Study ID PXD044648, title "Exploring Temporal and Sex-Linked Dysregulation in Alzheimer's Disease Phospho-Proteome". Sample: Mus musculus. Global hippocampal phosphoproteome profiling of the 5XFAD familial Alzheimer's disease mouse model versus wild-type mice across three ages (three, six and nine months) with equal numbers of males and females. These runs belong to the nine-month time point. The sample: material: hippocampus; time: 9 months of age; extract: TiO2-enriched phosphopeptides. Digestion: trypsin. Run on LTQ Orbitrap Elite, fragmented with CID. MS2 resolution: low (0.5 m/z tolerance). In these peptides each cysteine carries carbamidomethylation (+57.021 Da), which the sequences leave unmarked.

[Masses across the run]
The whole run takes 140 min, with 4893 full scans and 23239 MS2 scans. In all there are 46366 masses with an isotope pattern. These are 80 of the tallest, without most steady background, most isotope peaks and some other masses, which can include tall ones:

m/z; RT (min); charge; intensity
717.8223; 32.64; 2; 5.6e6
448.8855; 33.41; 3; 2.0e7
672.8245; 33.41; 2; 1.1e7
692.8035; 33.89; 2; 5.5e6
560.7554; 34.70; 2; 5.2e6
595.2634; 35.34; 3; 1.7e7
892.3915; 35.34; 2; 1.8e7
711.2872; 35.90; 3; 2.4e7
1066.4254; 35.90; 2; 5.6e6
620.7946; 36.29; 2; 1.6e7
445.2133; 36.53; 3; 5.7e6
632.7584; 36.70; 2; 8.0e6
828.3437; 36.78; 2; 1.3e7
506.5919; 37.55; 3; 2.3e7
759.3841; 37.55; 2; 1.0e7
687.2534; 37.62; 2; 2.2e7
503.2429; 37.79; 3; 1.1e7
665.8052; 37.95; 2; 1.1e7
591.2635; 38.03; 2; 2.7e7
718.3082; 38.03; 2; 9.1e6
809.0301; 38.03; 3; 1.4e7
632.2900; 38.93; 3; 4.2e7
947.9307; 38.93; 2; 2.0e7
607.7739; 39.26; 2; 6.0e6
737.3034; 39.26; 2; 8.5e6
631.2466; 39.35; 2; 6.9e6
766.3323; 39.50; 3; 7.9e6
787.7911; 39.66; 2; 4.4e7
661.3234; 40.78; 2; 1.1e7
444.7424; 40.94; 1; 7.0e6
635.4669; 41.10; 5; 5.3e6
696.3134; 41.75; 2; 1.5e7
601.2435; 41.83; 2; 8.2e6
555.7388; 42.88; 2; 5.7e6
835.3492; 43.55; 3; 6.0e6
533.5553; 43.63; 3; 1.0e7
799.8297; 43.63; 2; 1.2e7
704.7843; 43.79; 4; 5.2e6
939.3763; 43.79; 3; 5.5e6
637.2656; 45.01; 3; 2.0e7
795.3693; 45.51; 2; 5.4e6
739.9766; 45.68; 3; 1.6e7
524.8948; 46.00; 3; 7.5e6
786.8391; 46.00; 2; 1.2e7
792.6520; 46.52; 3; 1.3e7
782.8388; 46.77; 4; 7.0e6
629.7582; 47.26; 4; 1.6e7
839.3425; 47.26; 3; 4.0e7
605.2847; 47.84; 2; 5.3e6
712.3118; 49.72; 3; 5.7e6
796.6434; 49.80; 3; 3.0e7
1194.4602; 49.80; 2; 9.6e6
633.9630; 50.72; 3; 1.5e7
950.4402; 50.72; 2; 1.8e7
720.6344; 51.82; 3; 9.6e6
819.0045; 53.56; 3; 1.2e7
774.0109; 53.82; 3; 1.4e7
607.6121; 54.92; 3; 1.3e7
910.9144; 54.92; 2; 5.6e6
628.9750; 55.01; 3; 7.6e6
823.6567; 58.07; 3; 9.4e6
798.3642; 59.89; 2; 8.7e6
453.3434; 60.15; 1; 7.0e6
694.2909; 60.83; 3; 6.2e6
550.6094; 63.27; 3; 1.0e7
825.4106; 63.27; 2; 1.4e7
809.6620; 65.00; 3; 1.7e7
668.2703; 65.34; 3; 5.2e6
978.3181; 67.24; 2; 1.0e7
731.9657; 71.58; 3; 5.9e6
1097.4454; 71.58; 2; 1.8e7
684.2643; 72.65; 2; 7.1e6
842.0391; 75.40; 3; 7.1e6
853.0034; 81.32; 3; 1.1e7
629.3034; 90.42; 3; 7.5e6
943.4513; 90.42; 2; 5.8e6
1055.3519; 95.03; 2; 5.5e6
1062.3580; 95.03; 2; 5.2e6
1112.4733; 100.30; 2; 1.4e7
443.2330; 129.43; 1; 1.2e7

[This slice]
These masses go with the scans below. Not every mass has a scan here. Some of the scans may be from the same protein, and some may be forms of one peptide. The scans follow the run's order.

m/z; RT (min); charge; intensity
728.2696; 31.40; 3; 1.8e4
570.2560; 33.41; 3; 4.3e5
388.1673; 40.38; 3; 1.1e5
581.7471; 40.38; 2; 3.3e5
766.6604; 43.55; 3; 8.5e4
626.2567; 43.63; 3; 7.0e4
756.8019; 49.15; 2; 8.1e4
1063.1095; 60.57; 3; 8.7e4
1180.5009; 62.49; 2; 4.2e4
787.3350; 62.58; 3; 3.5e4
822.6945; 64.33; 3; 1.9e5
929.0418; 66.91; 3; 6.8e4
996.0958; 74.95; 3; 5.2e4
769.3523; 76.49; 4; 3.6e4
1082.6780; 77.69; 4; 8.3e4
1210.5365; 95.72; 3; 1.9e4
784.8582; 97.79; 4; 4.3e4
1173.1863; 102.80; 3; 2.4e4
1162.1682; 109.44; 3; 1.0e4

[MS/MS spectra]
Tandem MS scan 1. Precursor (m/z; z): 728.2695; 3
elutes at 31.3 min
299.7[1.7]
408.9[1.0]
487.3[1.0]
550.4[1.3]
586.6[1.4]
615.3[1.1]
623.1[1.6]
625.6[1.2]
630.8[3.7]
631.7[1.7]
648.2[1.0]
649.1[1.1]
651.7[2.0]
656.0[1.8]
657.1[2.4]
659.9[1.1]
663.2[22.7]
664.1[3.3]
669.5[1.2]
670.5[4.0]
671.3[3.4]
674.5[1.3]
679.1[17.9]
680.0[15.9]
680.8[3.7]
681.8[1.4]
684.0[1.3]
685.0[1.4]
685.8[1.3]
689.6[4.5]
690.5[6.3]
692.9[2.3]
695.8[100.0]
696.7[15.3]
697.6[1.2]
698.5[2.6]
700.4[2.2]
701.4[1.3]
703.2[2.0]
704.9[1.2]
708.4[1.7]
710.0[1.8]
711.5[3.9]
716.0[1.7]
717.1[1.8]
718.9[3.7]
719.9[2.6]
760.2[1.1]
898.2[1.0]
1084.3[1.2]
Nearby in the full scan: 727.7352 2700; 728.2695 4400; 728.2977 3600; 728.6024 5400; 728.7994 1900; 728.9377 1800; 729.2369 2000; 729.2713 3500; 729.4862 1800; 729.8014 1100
Peaks accounted for:
- 663.2: y11-H2O 2+
- 695.8: parent-H3PO4 3+
Assignment: S[Phospho]GRQESDEDS[Phospho]DSDQPSRK, speculative / SGRQES[Phospho]DEDS[Phospho]DSDQPSRK, speculative / S[Phospho]GRQESDEDSDS[Phospho]DQPSRK, speculative / SGRQES[Phospho]DEDSDS[Phospho]DQPSRK, speculative

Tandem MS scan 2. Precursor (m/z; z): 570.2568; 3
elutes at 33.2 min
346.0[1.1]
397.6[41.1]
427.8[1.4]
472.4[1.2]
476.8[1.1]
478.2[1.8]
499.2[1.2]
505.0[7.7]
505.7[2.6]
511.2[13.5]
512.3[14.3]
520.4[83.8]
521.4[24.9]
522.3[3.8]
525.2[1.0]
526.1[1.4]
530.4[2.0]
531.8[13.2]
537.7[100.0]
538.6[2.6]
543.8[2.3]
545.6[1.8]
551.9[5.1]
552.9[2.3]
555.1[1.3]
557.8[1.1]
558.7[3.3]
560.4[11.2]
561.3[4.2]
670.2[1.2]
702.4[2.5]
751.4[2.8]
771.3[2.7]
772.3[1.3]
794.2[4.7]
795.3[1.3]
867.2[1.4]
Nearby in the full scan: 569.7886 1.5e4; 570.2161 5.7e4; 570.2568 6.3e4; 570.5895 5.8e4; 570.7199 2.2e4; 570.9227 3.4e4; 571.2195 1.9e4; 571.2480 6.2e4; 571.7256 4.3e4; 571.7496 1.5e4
Peaks accounted for: nothing assigned
Assignment: not identified

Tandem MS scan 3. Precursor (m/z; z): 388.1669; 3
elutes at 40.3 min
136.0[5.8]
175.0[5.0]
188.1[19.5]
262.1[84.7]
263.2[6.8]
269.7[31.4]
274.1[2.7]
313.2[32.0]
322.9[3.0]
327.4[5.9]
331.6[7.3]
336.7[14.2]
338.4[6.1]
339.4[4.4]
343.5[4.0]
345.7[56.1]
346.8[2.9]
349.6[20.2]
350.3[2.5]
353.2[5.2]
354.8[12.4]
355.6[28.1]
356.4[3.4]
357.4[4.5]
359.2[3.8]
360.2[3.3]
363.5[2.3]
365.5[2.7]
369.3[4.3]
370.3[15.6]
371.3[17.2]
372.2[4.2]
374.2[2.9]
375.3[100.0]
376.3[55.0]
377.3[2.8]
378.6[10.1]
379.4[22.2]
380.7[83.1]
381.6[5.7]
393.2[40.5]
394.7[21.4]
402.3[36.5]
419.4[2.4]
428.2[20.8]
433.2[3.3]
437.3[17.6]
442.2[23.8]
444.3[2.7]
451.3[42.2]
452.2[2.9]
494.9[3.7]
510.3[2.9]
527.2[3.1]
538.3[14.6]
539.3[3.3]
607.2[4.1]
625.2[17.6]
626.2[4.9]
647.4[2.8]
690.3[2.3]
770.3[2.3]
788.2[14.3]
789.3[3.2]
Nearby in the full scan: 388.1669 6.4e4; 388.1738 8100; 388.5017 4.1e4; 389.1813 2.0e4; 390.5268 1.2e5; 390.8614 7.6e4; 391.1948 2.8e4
Peaks accounted for:
- 175.0: y1 +R
- 262.1: y2 +S
- 375.3: y3 +L
- 188.1: y3 2+
- 538.3: y4 +Y
- 269.7: y4 2+
- 625.2: b5
- 313.2: b5 2+
- 788.2: b6 +Y
- 394.7: b6 2+
- 451.3: b7 2+ +L
- 494.9: b8 2+ +S
- 527.2: b5-H3PO4
- 607.2: b5-H2O
- 690.3: b6-H3PO4
- 345.7: b6-H3PO4 2+
- 402.3: b7-H3PO4 2+
- 442.2: b7-H2O 2+
- 355.6: parent-H3PO4 3+
- 539.3: y4 iso1
- 626.2: b5 iso1
- 789.3: b6 iso1
Assignment: ARS[Phospho]DDYLSR, firm

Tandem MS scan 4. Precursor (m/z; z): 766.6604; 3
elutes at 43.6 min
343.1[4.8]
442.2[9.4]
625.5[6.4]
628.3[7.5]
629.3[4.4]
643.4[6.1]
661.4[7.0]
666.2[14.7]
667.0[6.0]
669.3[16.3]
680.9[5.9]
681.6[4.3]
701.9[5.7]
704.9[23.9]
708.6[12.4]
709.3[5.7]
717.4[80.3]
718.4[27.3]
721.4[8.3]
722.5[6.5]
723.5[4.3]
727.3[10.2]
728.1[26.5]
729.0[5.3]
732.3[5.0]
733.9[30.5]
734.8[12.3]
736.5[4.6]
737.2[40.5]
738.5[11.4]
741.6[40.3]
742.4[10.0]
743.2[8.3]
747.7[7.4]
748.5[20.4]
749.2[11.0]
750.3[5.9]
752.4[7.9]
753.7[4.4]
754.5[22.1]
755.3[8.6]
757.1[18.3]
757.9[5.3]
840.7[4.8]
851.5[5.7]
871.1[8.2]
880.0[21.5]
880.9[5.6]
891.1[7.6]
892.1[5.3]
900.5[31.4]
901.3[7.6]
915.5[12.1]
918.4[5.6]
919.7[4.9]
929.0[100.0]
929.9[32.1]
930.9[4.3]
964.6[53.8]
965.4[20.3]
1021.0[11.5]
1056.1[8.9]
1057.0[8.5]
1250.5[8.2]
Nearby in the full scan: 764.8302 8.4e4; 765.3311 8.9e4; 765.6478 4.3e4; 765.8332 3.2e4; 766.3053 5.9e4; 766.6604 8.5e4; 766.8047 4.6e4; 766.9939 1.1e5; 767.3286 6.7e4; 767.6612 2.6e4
Peaks accounted for:
- 717.4: y6
- 900.5: y15 2+
- 929.0: y16 2+ +G
- 964.6: y17 2+ +A
- 1021.0: y18 2+ +L
- 704.9: y19 3+ +A
- 442.2: b5
- 851.5: y15-H3PO4 2+
- 880.0: y16-H3PO4 2+
- 915.5: y17-H3PO4 2+
- 752.4: b9-H3PO4
- 718.4: y6 iso1
Assignment: VSALAGPS[Phospho]SDDENEEESKPEK, tentative / VSALAGPSS[Phospho]DDENEEESKPEK, speculative / VSALAGPSSDDENEEES[Phospho]KPEK, speculative

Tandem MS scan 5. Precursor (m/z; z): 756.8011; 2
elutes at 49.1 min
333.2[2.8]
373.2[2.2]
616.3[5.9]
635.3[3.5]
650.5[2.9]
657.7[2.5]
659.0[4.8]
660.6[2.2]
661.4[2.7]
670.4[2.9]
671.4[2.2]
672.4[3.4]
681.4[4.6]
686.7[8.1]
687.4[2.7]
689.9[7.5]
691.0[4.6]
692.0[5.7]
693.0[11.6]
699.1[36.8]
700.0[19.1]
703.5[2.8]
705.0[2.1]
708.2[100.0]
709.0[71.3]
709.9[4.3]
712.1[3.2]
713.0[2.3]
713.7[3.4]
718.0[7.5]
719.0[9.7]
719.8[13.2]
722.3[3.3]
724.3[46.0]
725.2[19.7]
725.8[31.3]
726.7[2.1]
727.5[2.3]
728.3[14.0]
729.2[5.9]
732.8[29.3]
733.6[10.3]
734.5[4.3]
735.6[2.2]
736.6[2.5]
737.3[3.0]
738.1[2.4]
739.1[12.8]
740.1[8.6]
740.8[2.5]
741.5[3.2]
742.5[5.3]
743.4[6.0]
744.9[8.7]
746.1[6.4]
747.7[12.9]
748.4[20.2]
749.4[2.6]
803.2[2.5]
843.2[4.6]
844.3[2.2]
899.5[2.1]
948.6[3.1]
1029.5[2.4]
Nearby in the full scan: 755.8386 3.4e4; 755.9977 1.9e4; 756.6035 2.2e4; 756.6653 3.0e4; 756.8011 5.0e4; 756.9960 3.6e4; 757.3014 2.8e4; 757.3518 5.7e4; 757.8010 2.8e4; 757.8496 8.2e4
Peaks accounted for:
- 333.2: y3 +GTR
- 1029.5: y9
- 724.3: y6-H2O
- 708.2: parent-H3PO4 2+
- 747.7: parent-H2O 2+
- 725.2: y6-H2O iso1
Assignment: T[Phospho]ASGSSVTS[Phospho]LEGTR, speculative / TAS[Phospho]GSSVTS[Phospho]LEGTR, speculative / TASGS[Phospho]SVTS[Phospho]LEGTR, speculative

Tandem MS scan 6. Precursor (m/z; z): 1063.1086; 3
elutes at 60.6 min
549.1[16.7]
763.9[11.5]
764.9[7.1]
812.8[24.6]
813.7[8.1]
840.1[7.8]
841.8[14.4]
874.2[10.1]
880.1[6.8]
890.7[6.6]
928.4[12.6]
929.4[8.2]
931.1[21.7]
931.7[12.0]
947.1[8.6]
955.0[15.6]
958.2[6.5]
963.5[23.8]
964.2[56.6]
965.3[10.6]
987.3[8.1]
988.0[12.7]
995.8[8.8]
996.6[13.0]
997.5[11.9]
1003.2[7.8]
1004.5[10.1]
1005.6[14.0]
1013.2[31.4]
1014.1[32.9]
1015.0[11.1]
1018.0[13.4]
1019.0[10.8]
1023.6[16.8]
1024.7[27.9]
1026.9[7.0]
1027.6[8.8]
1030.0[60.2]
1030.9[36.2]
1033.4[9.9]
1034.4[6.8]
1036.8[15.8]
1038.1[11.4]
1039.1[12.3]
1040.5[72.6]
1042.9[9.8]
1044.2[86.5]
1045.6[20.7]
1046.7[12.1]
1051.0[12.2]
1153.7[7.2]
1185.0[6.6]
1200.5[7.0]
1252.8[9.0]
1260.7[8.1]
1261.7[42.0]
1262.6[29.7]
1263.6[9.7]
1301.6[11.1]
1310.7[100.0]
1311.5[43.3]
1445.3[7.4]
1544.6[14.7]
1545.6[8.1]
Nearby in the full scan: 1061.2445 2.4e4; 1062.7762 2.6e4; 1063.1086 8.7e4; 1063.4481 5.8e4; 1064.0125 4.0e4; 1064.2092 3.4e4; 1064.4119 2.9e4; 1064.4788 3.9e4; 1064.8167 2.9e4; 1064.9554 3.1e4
Peaks accounted for:
- 928.4: y9
- 812.8: y15 2+
- 1153.7: y21 2+
- 1310.7: y24 2+ +PGC
- 874.2: y24 3+
- 1445.3: y27 2+ +PGD
- 964.2: y27 3+
- 1027.6: y19-H3PO4 2+
- 1185.0: y22-H3PO4 2+
- 1261.7: y24-H3PO4 2+ or y23 2+
- 1030.0: parent-H3PO4 3+
- 929.4: y9 iso1
Assignment: EPAPGDPGCGPEELRPPS[Phospho]PAS[Phospho]PEGPDTGQK via the M+1 peak, good

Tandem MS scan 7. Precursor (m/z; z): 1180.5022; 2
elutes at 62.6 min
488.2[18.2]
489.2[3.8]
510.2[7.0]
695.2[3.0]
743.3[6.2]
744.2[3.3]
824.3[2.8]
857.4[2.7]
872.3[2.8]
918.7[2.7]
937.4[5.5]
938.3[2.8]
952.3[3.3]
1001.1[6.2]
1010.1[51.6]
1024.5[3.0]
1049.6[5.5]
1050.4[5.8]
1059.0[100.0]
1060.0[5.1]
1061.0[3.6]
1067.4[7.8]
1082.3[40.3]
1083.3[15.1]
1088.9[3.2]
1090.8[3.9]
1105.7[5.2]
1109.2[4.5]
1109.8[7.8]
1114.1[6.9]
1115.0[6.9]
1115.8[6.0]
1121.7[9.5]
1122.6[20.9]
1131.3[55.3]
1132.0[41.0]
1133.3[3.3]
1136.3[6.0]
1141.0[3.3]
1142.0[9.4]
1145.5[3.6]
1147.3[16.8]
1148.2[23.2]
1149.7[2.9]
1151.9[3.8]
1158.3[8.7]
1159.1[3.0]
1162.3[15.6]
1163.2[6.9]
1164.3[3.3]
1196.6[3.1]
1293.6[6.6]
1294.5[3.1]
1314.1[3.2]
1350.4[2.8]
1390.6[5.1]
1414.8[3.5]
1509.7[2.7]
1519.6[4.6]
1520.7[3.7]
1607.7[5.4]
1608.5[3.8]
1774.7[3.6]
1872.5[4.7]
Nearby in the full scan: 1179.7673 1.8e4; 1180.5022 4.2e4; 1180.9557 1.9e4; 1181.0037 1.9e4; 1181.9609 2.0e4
Peaks accounted for:
- 488.2: y4
- 1293.6: y11
- 1607.7: y14 +GQE
- 1059.0: y19 2+
- 1067.4: b10
- 1390.6: b13 +LPL
- 1519.6: b14 +E
- 1872.5: b17 +AS[Phospho]D
- 743.3: y7-H3PO4
- 824.3: y7-NH3
- 872.3: y8-H3PO4
- 952.3: y8-H2O
- 1082.3: y10-H3PO4
- 1509.7: y14-H3PO4
- 1010.1: y19-H3PO4 2+
- 1774.7: b17-H3PO4
- 1162.3: b11-H2O or y10-H2O
- 1131.3: parent-H3PO4 2+
- 489.2: y4 iso1
- 744.2: y7-H3PO4 iso1
- 1294.5: y11 iso1
- 1520.7: b14 iso1
- 1608.5: y14 iso1
Assignment: DQPPEADGQELPLEAS[Phospho]DPESR, good

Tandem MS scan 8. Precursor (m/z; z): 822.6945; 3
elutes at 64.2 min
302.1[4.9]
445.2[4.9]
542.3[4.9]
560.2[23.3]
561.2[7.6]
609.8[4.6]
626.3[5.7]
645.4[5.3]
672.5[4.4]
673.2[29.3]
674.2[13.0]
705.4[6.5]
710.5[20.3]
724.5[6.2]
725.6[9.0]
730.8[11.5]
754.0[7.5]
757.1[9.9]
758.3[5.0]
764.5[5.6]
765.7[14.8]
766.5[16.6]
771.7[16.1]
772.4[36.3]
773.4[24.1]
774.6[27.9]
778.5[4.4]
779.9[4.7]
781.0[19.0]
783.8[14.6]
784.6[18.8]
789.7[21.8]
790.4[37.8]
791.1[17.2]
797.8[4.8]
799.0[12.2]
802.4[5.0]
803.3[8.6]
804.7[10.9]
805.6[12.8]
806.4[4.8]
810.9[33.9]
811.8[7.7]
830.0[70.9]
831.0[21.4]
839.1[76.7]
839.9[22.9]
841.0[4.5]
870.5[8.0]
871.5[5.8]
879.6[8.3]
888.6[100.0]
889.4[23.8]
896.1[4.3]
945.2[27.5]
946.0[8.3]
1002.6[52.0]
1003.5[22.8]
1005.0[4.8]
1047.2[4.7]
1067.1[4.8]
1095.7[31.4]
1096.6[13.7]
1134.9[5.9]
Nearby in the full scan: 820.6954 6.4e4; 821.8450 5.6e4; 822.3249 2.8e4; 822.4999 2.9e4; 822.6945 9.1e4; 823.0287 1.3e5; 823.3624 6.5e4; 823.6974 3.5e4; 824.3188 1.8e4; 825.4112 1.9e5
Peaks accounted for:
- 626.3: y5
- 609.8: y10 2+
- 710.5: y12 2+ +NS
- 774.6: y13 2+ +Q
- 839.1: y14 2+ +E
- 888.6: y15 2+ +V
- 945.2: y16 2+ +L
- 1002.6: y17 2+ +D
- 1067.1: y18 2+ +E
- 1095.7: y19 2+ +G
- 730.8: y19 3+
- 870.5: y8-H3PO4
- 725.6: y13-H3PO4 2+
- 830.0: y14-H2O 2+
- 879.6: y15-H2O 2+
- 896.1: y16-H3PO4 2+
- 445.2: b4-H2O
- 673.2: b6-H2O
- 772.4: b7-H2O
- 560.2: b5-H2O or y15-H3PO4 3+
- 674.2: b6-H2O iso1
Assignment: EFGEDLVEQNSSYVQDS[Phospho]PSKK, fair / EFGEDLVEQNSSYVQDSPS[Phospho]KK, speculative

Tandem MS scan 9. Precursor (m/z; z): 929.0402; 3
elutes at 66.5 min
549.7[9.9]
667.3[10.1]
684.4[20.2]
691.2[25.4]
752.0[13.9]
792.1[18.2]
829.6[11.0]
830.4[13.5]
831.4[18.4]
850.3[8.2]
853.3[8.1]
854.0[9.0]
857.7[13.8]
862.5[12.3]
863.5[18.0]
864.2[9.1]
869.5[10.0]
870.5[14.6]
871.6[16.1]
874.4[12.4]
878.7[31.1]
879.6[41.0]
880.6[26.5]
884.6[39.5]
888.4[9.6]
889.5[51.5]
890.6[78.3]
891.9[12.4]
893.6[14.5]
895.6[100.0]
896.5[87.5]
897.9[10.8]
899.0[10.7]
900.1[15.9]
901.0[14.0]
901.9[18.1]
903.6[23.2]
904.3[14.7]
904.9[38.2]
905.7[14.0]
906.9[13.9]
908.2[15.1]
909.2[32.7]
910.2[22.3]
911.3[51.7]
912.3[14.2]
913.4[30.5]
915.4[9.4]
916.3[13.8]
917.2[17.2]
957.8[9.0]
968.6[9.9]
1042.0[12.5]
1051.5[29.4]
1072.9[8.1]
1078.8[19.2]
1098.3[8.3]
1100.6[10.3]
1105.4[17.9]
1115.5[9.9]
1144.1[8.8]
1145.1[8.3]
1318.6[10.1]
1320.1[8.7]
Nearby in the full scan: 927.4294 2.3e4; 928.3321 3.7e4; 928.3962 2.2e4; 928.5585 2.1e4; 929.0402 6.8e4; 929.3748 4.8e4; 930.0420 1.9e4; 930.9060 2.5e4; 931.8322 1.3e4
Peaks accounted for:
- 691.2: y7
- 1098.3: y10 +PET[Phospho]
- 792.1: y14 2+
- 913.4: y17 2+ +DGA
- 1051.5: y19 2+ +FE
- 831.4: b7
- 1318.6: b12
- 667.3: b6-NH3
- 1115.5: b10-NH3
- 1320.1: b24 2+ or y24-H2O 2+
Assignment: QSQIQVFEDGADTTS[Phospho]PET[Phospho]PDSSASK, tentative / QSQIQVFEDGADT[Phospho]TSPET[Phospho]PDSSASK, speculative / QSQIQVFEDGADTT[Phospho]SPET[Phospho]PDSSASK, speculative / QSQIQVFEDGADT[Phospho]TS[Phospho]PETPDSSASK, speculative

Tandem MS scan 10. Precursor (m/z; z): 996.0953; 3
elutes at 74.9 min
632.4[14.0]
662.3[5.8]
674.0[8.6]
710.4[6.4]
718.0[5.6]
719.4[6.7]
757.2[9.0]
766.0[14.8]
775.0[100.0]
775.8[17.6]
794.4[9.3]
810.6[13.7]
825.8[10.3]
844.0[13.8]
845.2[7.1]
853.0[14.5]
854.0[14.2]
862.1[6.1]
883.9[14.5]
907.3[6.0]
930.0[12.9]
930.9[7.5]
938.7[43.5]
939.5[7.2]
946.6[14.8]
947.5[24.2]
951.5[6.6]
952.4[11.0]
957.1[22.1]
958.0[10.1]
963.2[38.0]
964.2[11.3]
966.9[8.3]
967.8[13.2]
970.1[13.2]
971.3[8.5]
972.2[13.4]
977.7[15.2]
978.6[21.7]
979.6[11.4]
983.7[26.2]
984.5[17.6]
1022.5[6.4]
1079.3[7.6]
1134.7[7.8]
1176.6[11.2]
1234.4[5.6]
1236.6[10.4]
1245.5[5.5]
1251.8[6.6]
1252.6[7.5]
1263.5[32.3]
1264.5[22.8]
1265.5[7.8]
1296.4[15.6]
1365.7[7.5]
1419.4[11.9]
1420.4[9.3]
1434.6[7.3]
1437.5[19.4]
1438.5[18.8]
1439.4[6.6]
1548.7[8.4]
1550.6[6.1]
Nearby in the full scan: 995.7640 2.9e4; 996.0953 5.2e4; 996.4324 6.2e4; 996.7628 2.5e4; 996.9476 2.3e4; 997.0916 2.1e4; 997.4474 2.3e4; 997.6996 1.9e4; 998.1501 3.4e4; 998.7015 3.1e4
Peaks accounted for:
- 794.4: y8
- 907.3: y9 +L
- 1263.5: y13
- 632.4: y13 2+
- 1548.7: y16 +PST
- 775.0: y16 2+
- 810.6: y17 2+ +A
- 1134.7: y22 2+
- 966.9: y27 3+
- 1437.5: b12
- 1234.4: b22 2+
- 1245.5: y13-H2O
- 674.0: y14-H2O 2+
- 1434.6: y15-NH3
- 766.0: y16-H2O 2+
- 853.0: b15-H2O 2+
- 963.2: parent-H3PO4 3+
- 1264.5: y13 iso1
- 1438.5: b12 iso1
Assignment: SNS[Phospho]FSDEREFSAPSTPTGTLEFAGGDAK via the M+1 peak, speculative / SNSFS[Phospho]DEREFSAPSTPTGTLEFAGGDAK via the M+1 peak, speculative / S[Phospho]NSFSDEREFSAPSTPTGTLEFAGGDAK via the M+1 peak, speculative

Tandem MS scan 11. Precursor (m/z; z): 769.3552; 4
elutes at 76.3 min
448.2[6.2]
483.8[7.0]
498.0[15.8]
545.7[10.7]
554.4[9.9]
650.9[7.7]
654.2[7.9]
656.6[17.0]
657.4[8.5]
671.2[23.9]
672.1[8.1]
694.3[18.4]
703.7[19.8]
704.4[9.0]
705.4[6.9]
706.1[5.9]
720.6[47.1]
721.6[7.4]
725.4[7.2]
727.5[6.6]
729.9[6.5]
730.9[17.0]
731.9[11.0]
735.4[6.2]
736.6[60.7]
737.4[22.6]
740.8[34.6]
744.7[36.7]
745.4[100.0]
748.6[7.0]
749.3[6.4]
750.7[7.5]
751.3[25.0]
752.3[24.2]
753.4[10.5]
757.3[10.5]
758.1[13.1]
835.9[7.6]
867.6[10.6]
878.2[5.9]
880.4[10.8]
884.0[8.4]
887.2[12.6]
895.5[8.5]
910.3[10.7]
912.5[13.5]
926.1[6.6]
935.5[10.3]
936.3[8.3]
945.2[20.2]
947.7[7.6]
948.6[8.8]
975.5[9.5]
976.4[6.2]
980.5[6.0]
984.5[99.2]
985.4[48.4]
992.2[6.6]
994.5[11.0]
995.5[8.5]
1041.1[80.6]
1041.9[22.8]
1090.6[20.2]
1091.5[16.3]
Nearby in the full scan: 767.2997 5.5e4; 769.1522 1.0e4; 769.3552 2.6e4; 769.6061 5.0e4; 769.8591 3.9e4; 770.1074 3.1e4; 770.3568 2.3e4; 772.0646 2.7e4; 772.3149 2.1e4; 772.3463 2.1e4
Peaks accounted for:
- 671.2: y11 2+
- 984.5: y17 2+
- 1041.1: y18 2+ +L
- 945.2: y25 3+
- 895.5: b8
- 448.2: b8 2+
- 994.5: b9 +V
- 554.4: b10 2+ +L
- 947.7: b17 2+
- 992.2: y18-H3PO4 2+
- 867.6: b16 2+ or a8
- 1090.6: y19 2+ or b10-NH3
- 995.5: b9 iso1
Assignment: IKPVTENLVLPSHTGFCQS[Phospho]SGDEALS[Phospho]K, speculative / IKPVTENLVLPSHTGFCQSS[Phospho]GDEALS[Phospho]K, speculative / IKPVTENLVLPSHTGFCQS[Phospho]S[Phospho]GDEALSK, speculative

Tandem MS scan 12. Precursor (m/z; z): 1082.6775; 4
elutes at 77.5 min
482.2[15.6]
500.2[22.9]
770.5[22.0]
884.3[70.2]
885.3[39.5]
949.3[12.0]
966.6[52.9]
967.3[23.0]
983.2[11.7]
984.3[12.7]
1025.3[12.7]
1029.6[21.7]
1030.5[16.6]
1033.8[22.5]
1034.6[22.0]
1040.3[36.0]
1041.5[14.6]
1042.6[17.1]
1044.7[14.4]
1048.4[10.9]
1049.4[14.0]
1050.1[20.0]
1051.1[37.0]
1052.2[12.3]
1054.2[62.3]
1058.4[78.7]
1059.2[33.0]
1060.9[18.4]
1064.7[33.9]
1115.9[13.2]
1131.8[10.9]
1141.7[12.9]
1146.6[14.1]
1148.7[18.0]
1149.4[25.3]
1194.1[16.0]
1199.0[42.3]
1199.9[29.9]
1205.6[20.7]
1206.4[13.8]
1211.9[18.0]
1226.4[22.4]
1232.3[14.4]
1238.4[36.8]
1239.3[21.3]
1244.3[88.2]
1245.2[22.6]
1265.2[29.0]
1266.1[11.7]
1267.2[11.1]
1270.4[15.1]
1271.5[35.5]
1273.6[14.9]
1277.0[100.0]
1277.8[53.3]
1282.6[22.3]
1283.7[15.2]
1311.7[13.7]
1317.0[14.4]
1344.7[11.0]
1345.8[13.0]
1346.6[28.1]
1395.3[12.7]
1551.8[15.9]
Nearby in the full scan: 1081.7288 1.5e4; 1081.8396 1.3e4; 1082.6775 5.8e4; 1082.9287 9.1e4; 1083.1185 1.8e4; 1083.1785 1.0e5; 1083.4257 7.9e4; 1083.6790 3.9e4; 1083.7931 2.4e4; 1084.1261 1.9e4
Peaks accounted for:
- 884.3: y7
- 983.2: y8 +V
- 1040.3: y9 +G
- 1226.4: y11 +GE
- 770.5: y14 2+ +PSE
- 966.6: y18 2+
- 1277.0: y35 3+
- 500.2: b5
- 984.3: b10
- 1199.0: b22 2+
- 1311.7: b25 2+ +PAG
- 1395.3: b26 2+ +S[Phospho]
- 1551.8: b29 2+ +PSE
- 967.3: b10-NH3
- 1238.4: b23-H2O 2+ or y34-H2O 3+
- 1244.3: y34 3+ or y35-H3PO4 3+
- 1058.4: parent-H3PO4 4+
- 885.3: y7 iso1
- 1041.5: y9 iso1
Assignment: EADALPASTQEQDQAHGS[Phospho]SS[Phospho]PEPAGS[Phospho]PSEGEGVSTWESFK, speculative / EADALPASTQEQDQAHGSS[Phospho]S[Phospho]PEPAGS[Phospho]PSEGEGVSTWESFK, speculative / EADALPAS[Phospho]TQEQDQAHGSSS[Phospho]PEPAGS[Phospho]PSEGEGVSTWESFK, speculative

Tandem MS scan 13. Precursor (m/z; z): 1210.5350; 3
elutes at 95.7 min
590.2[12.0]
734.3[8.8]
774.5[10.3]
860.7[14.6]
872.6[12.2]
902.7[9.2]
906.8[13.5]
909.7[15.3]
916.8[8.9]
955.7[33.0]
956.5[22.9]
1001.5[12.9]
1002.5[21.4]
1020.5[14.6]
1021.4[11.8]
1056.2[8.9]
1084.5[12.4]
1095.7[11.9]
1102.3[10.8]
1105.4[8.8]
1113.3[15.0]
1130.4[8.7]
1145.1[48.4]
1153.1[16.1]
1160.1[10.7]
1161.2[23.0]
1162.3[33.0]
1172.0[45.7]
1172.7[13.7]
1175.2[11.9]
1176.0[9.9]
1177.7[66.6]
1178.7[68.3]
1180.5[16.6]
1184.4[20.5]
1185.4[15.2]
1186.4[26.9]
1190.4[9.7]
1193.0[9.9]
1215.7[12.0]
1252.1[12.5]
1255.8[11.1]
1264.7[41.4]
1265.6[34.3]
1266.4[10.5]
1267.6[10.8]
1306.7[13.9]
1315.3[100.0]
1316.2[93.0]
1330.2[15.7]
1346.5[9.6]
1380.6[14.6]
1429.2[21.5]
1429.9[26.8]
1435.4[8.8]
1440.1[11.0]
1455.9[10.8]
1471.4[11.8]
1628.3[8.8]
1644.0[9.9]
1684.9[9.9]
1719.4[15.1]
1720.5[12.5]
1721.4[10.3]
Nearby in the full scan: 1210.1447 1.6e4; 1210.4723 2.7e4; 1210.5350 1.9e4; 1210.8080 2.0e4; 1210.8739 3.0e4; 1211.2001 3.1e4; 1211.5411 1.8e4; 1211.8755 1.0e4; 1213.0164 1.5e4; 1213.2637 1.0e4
Peaks accounted for:
- 909.7: y16 2+
- 1095.7: y19 2+ +EDQ
- 1264.7: y22 2+ +PLQ
- 1315.3: y23 2+ +T
- 1429.2: y25 2+ +DI
- 1001.5: b9
- 1684.9: b15
- 955.7: b17 2+ +QP
- 1084.5: b10-H2O
- 1175.2: b22-H3PO4 2+
- 1719.4: b31-H2O 2+
- 1177.7: parent-H3PO4 3+
Assignment: VNPYSVIDITPLQEDQPSS[Phospho]PDANT[Phospho]EEEGVGLR, fair / VNPYSVIDITPLQEDQPS[Phospho]SPDANT[Phospho]EEEGVGLR, speculative / VNPYSVIDITPLQEDQPS[Phospho]S[Phospho]PDANTEEEGVGLR, speculative

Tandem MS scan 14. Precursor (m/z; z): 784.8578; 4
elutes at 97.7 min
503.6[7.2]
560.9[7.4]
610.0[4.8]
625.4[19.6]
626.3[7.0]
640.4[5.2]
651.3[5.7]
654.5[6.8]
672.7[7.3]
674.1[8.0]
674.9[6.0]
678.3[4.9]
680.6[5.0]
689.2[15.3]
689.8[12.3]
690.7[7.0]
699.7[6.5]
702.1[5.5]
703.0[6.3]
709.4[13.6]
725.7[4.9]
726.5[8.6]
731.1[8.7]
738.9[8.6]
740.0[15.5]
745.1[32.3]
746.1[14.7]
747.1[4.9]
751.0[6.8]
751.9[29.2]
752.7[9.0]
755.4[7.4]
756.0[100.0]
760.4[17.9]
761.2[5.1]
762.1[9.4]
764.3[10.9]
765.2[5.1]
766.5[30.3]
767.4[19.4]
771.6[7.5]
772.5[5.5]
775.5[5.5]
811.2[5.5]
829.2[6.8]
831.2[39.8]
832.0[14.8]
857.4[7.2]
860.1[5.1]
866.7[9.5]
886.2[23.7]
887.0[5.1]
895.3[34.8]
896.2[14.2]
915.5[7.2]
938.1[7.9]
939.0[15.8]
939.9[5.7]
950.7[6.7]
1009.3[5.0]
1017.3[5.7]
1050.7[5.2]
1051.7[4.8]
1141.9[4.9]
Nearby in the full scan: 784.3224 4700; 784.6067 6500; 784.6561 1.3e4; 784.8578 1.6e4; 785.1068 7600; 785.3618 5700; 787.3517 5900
Peaks accounted for: nothing assigned
Assignment: unidentified

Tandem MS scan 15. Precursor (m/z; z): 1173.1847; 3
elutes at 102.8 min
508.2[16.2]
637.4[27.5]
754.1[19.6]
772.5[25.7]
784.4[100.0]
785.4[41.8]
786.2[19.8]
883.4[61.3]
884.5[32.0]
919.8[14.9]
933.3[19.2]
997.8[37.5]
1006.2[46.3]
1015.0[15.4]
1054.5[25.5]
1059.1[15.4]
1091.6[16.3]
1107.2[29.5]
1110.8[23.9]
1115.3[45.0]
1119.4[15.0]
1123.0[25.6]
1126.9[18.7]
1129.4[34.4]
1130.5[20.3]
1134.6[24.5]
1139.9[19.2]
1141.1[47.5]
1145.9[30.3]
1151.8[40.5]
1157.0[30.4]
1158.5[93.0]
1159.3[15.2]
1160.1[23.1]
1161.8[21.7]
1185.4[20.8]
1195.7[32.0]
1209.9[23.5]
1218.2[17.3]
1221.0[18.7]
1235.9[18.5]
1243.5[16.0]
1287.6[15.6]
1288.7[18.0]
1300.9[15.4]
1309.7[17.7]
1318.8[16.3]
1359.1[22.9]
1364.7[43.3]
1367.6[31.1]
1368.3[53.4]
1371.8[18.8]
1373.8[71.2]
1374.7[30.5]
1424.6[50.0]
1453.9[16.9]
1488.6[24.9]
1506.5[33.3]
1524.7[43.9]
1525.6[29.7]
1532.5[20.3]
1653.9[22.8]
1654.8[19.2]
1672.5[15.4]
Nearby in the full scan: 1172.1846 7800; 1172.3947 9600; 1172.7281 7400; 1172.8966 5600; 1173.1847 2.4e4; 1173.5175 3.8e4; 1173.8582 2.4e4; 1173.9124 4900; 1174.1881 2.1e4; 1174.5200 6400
Peaks accounted for:
- 508.2: y4
- 637.4: y5 +E
- 784.4: y6 +F
- 883.4: y7 +V
- 933.3: y15 2+
- 997.8: y16 2+ +E
- 1110.8: y18 2+ +LI
- 1218.2: y20 2+ +TN
- 1373.8: y23 2+ +PVD
- 1424.6: y24 2+ +T
- 1488.6: y25 2+ +E
- 1532.5: y26 2+ +S
- 772.5: b7
- 1524.7: b14
- 1653.9: b15 +E
- 1367.6: b24 2+
- 1672.5: b29 2+
- 1318.8: b24-H3PO4 2+
- 785.4: y6 iso1
- 884.5: y7 iso1
- 1525.6: b14 iso1
- 1654.8: b15 iso1
Assignment: EVPESETPVDTNLIELDT[Phospho]NDDDIVFEDFAR, good

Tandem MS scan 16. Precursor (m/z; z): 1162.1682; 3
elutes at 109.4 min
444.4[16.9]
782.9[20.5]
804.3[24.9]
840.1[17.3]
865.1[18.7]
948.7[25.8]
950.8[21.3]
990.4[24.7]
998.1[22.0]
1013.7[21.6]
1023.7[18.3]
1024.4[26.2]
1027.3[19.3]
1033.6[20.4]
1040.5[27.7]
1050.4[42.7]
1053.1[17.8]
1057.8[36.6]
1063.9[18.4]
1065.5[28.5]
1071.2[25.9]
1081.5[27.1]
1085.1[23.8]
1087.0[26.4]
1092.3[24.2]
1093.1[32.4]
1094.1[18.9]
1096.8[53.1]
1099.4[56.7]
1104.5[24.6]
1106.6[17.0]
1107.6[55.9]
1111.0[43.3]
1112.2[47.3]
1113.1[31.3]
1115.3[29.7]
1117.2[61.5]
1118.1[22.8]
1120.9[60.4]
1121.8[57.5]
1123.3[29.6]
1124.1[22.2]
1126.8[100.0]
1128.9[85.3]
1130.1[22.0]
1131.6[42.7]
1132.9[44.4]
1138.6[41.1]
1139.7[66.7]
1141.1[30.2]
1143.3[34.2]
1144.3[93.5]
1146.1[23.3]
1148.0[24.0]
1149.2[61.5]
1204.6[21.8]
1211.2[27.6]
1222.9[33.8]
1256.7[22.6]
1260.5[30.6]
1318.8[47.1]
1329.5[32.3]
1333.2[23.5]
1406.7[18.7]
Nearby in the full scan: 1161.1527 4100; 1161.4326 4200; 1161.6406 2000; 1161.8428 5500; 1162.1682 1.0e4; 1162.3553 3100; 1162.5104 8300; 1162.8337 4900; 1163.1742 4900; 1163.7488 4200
Peaks accounted for: nothing assigned
Assignment: none found

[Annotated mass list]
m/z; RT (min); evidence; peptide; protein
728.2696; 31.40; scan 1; S[Phospho]GRQESDEDS[Phospho]DSDQPSRK (site uncertain); Ctr9
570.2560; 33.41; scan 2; unassigned; -
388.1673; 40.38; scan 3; ARS[Phospho]DDYLSR; Arhgap23
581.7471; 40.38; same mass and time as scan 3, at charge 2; ARS[Phospho]DDYLSR; Arhgap23
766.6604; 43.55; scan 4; VSALAGPS[Phospho]SDDENEEESKPEK (site uncertain); Hectd1
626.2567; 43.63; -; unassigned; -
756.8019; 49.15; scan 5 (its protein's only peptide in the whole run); T[Phospho]ASGSSVTS[Phospho]LEGTR (only a guess); Ndrg1, if the peptide is right (rests on one peptide)
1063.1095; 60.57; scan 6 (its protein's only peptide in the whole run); EPAPGDPGCGPEELRPPS[Phospho]PAS[Phospho]PEGPDTGQK via the M+1 peak; Oxr1 (rests on one peptide)
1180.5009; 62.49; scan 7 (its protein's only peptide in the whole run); DQPPEADGQELPLEAS[Phospho]DPESR; Camkk2 (rests on one peptide)
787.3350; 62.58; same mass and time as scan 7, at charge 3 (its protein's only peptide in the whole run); DQPPEADGQELPLEAS[Phospho]DPESR; Camkk2 (rests on one peptide)
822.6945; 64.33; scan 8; EFGEDLVEQNSSYVQDS[Phospho]PSKK (site uncertain); Rnmt
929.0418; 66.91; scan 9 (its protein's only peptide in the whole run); QSQIQVFEDGADTTS[Phospho]PET[Phospho]PDSSASK (only a guess); Dctn1, if the peptide is right (rests on one peptide)
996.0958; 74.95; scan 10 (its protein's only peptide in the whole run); SNS[Phospho]FSDEREFSAPSTPTGTLEFAGGDAK via the M+1 peak (site uncertain); Ahnak (rests on one peptide)
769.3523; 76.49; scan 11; IKPVTENLVLPSHTGFCQS[Phospho]SGDEALS[Phospho]K (site uncertain); Atrx
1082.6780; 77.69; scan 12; EADALPASTQEQDQAHGS[Phospho]SS[Phospho]PEPAGS[Phospho]PSEGEGVSTWESFK (only a guess); Akap12, if the peptide is right
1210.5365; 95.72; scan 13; VNPYSVIDITPLQEDQPSS[Phospho]PDANT[Phospho]EEEGVGLR (site uncertain); Arhgef10
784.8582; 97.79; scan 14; unassigned; -
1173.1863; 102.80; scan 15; EVPESETPVDTNLIELDT[Phospho]NDDDIVFEDFAR; Arrb1
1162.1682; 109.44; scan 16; unassigned; -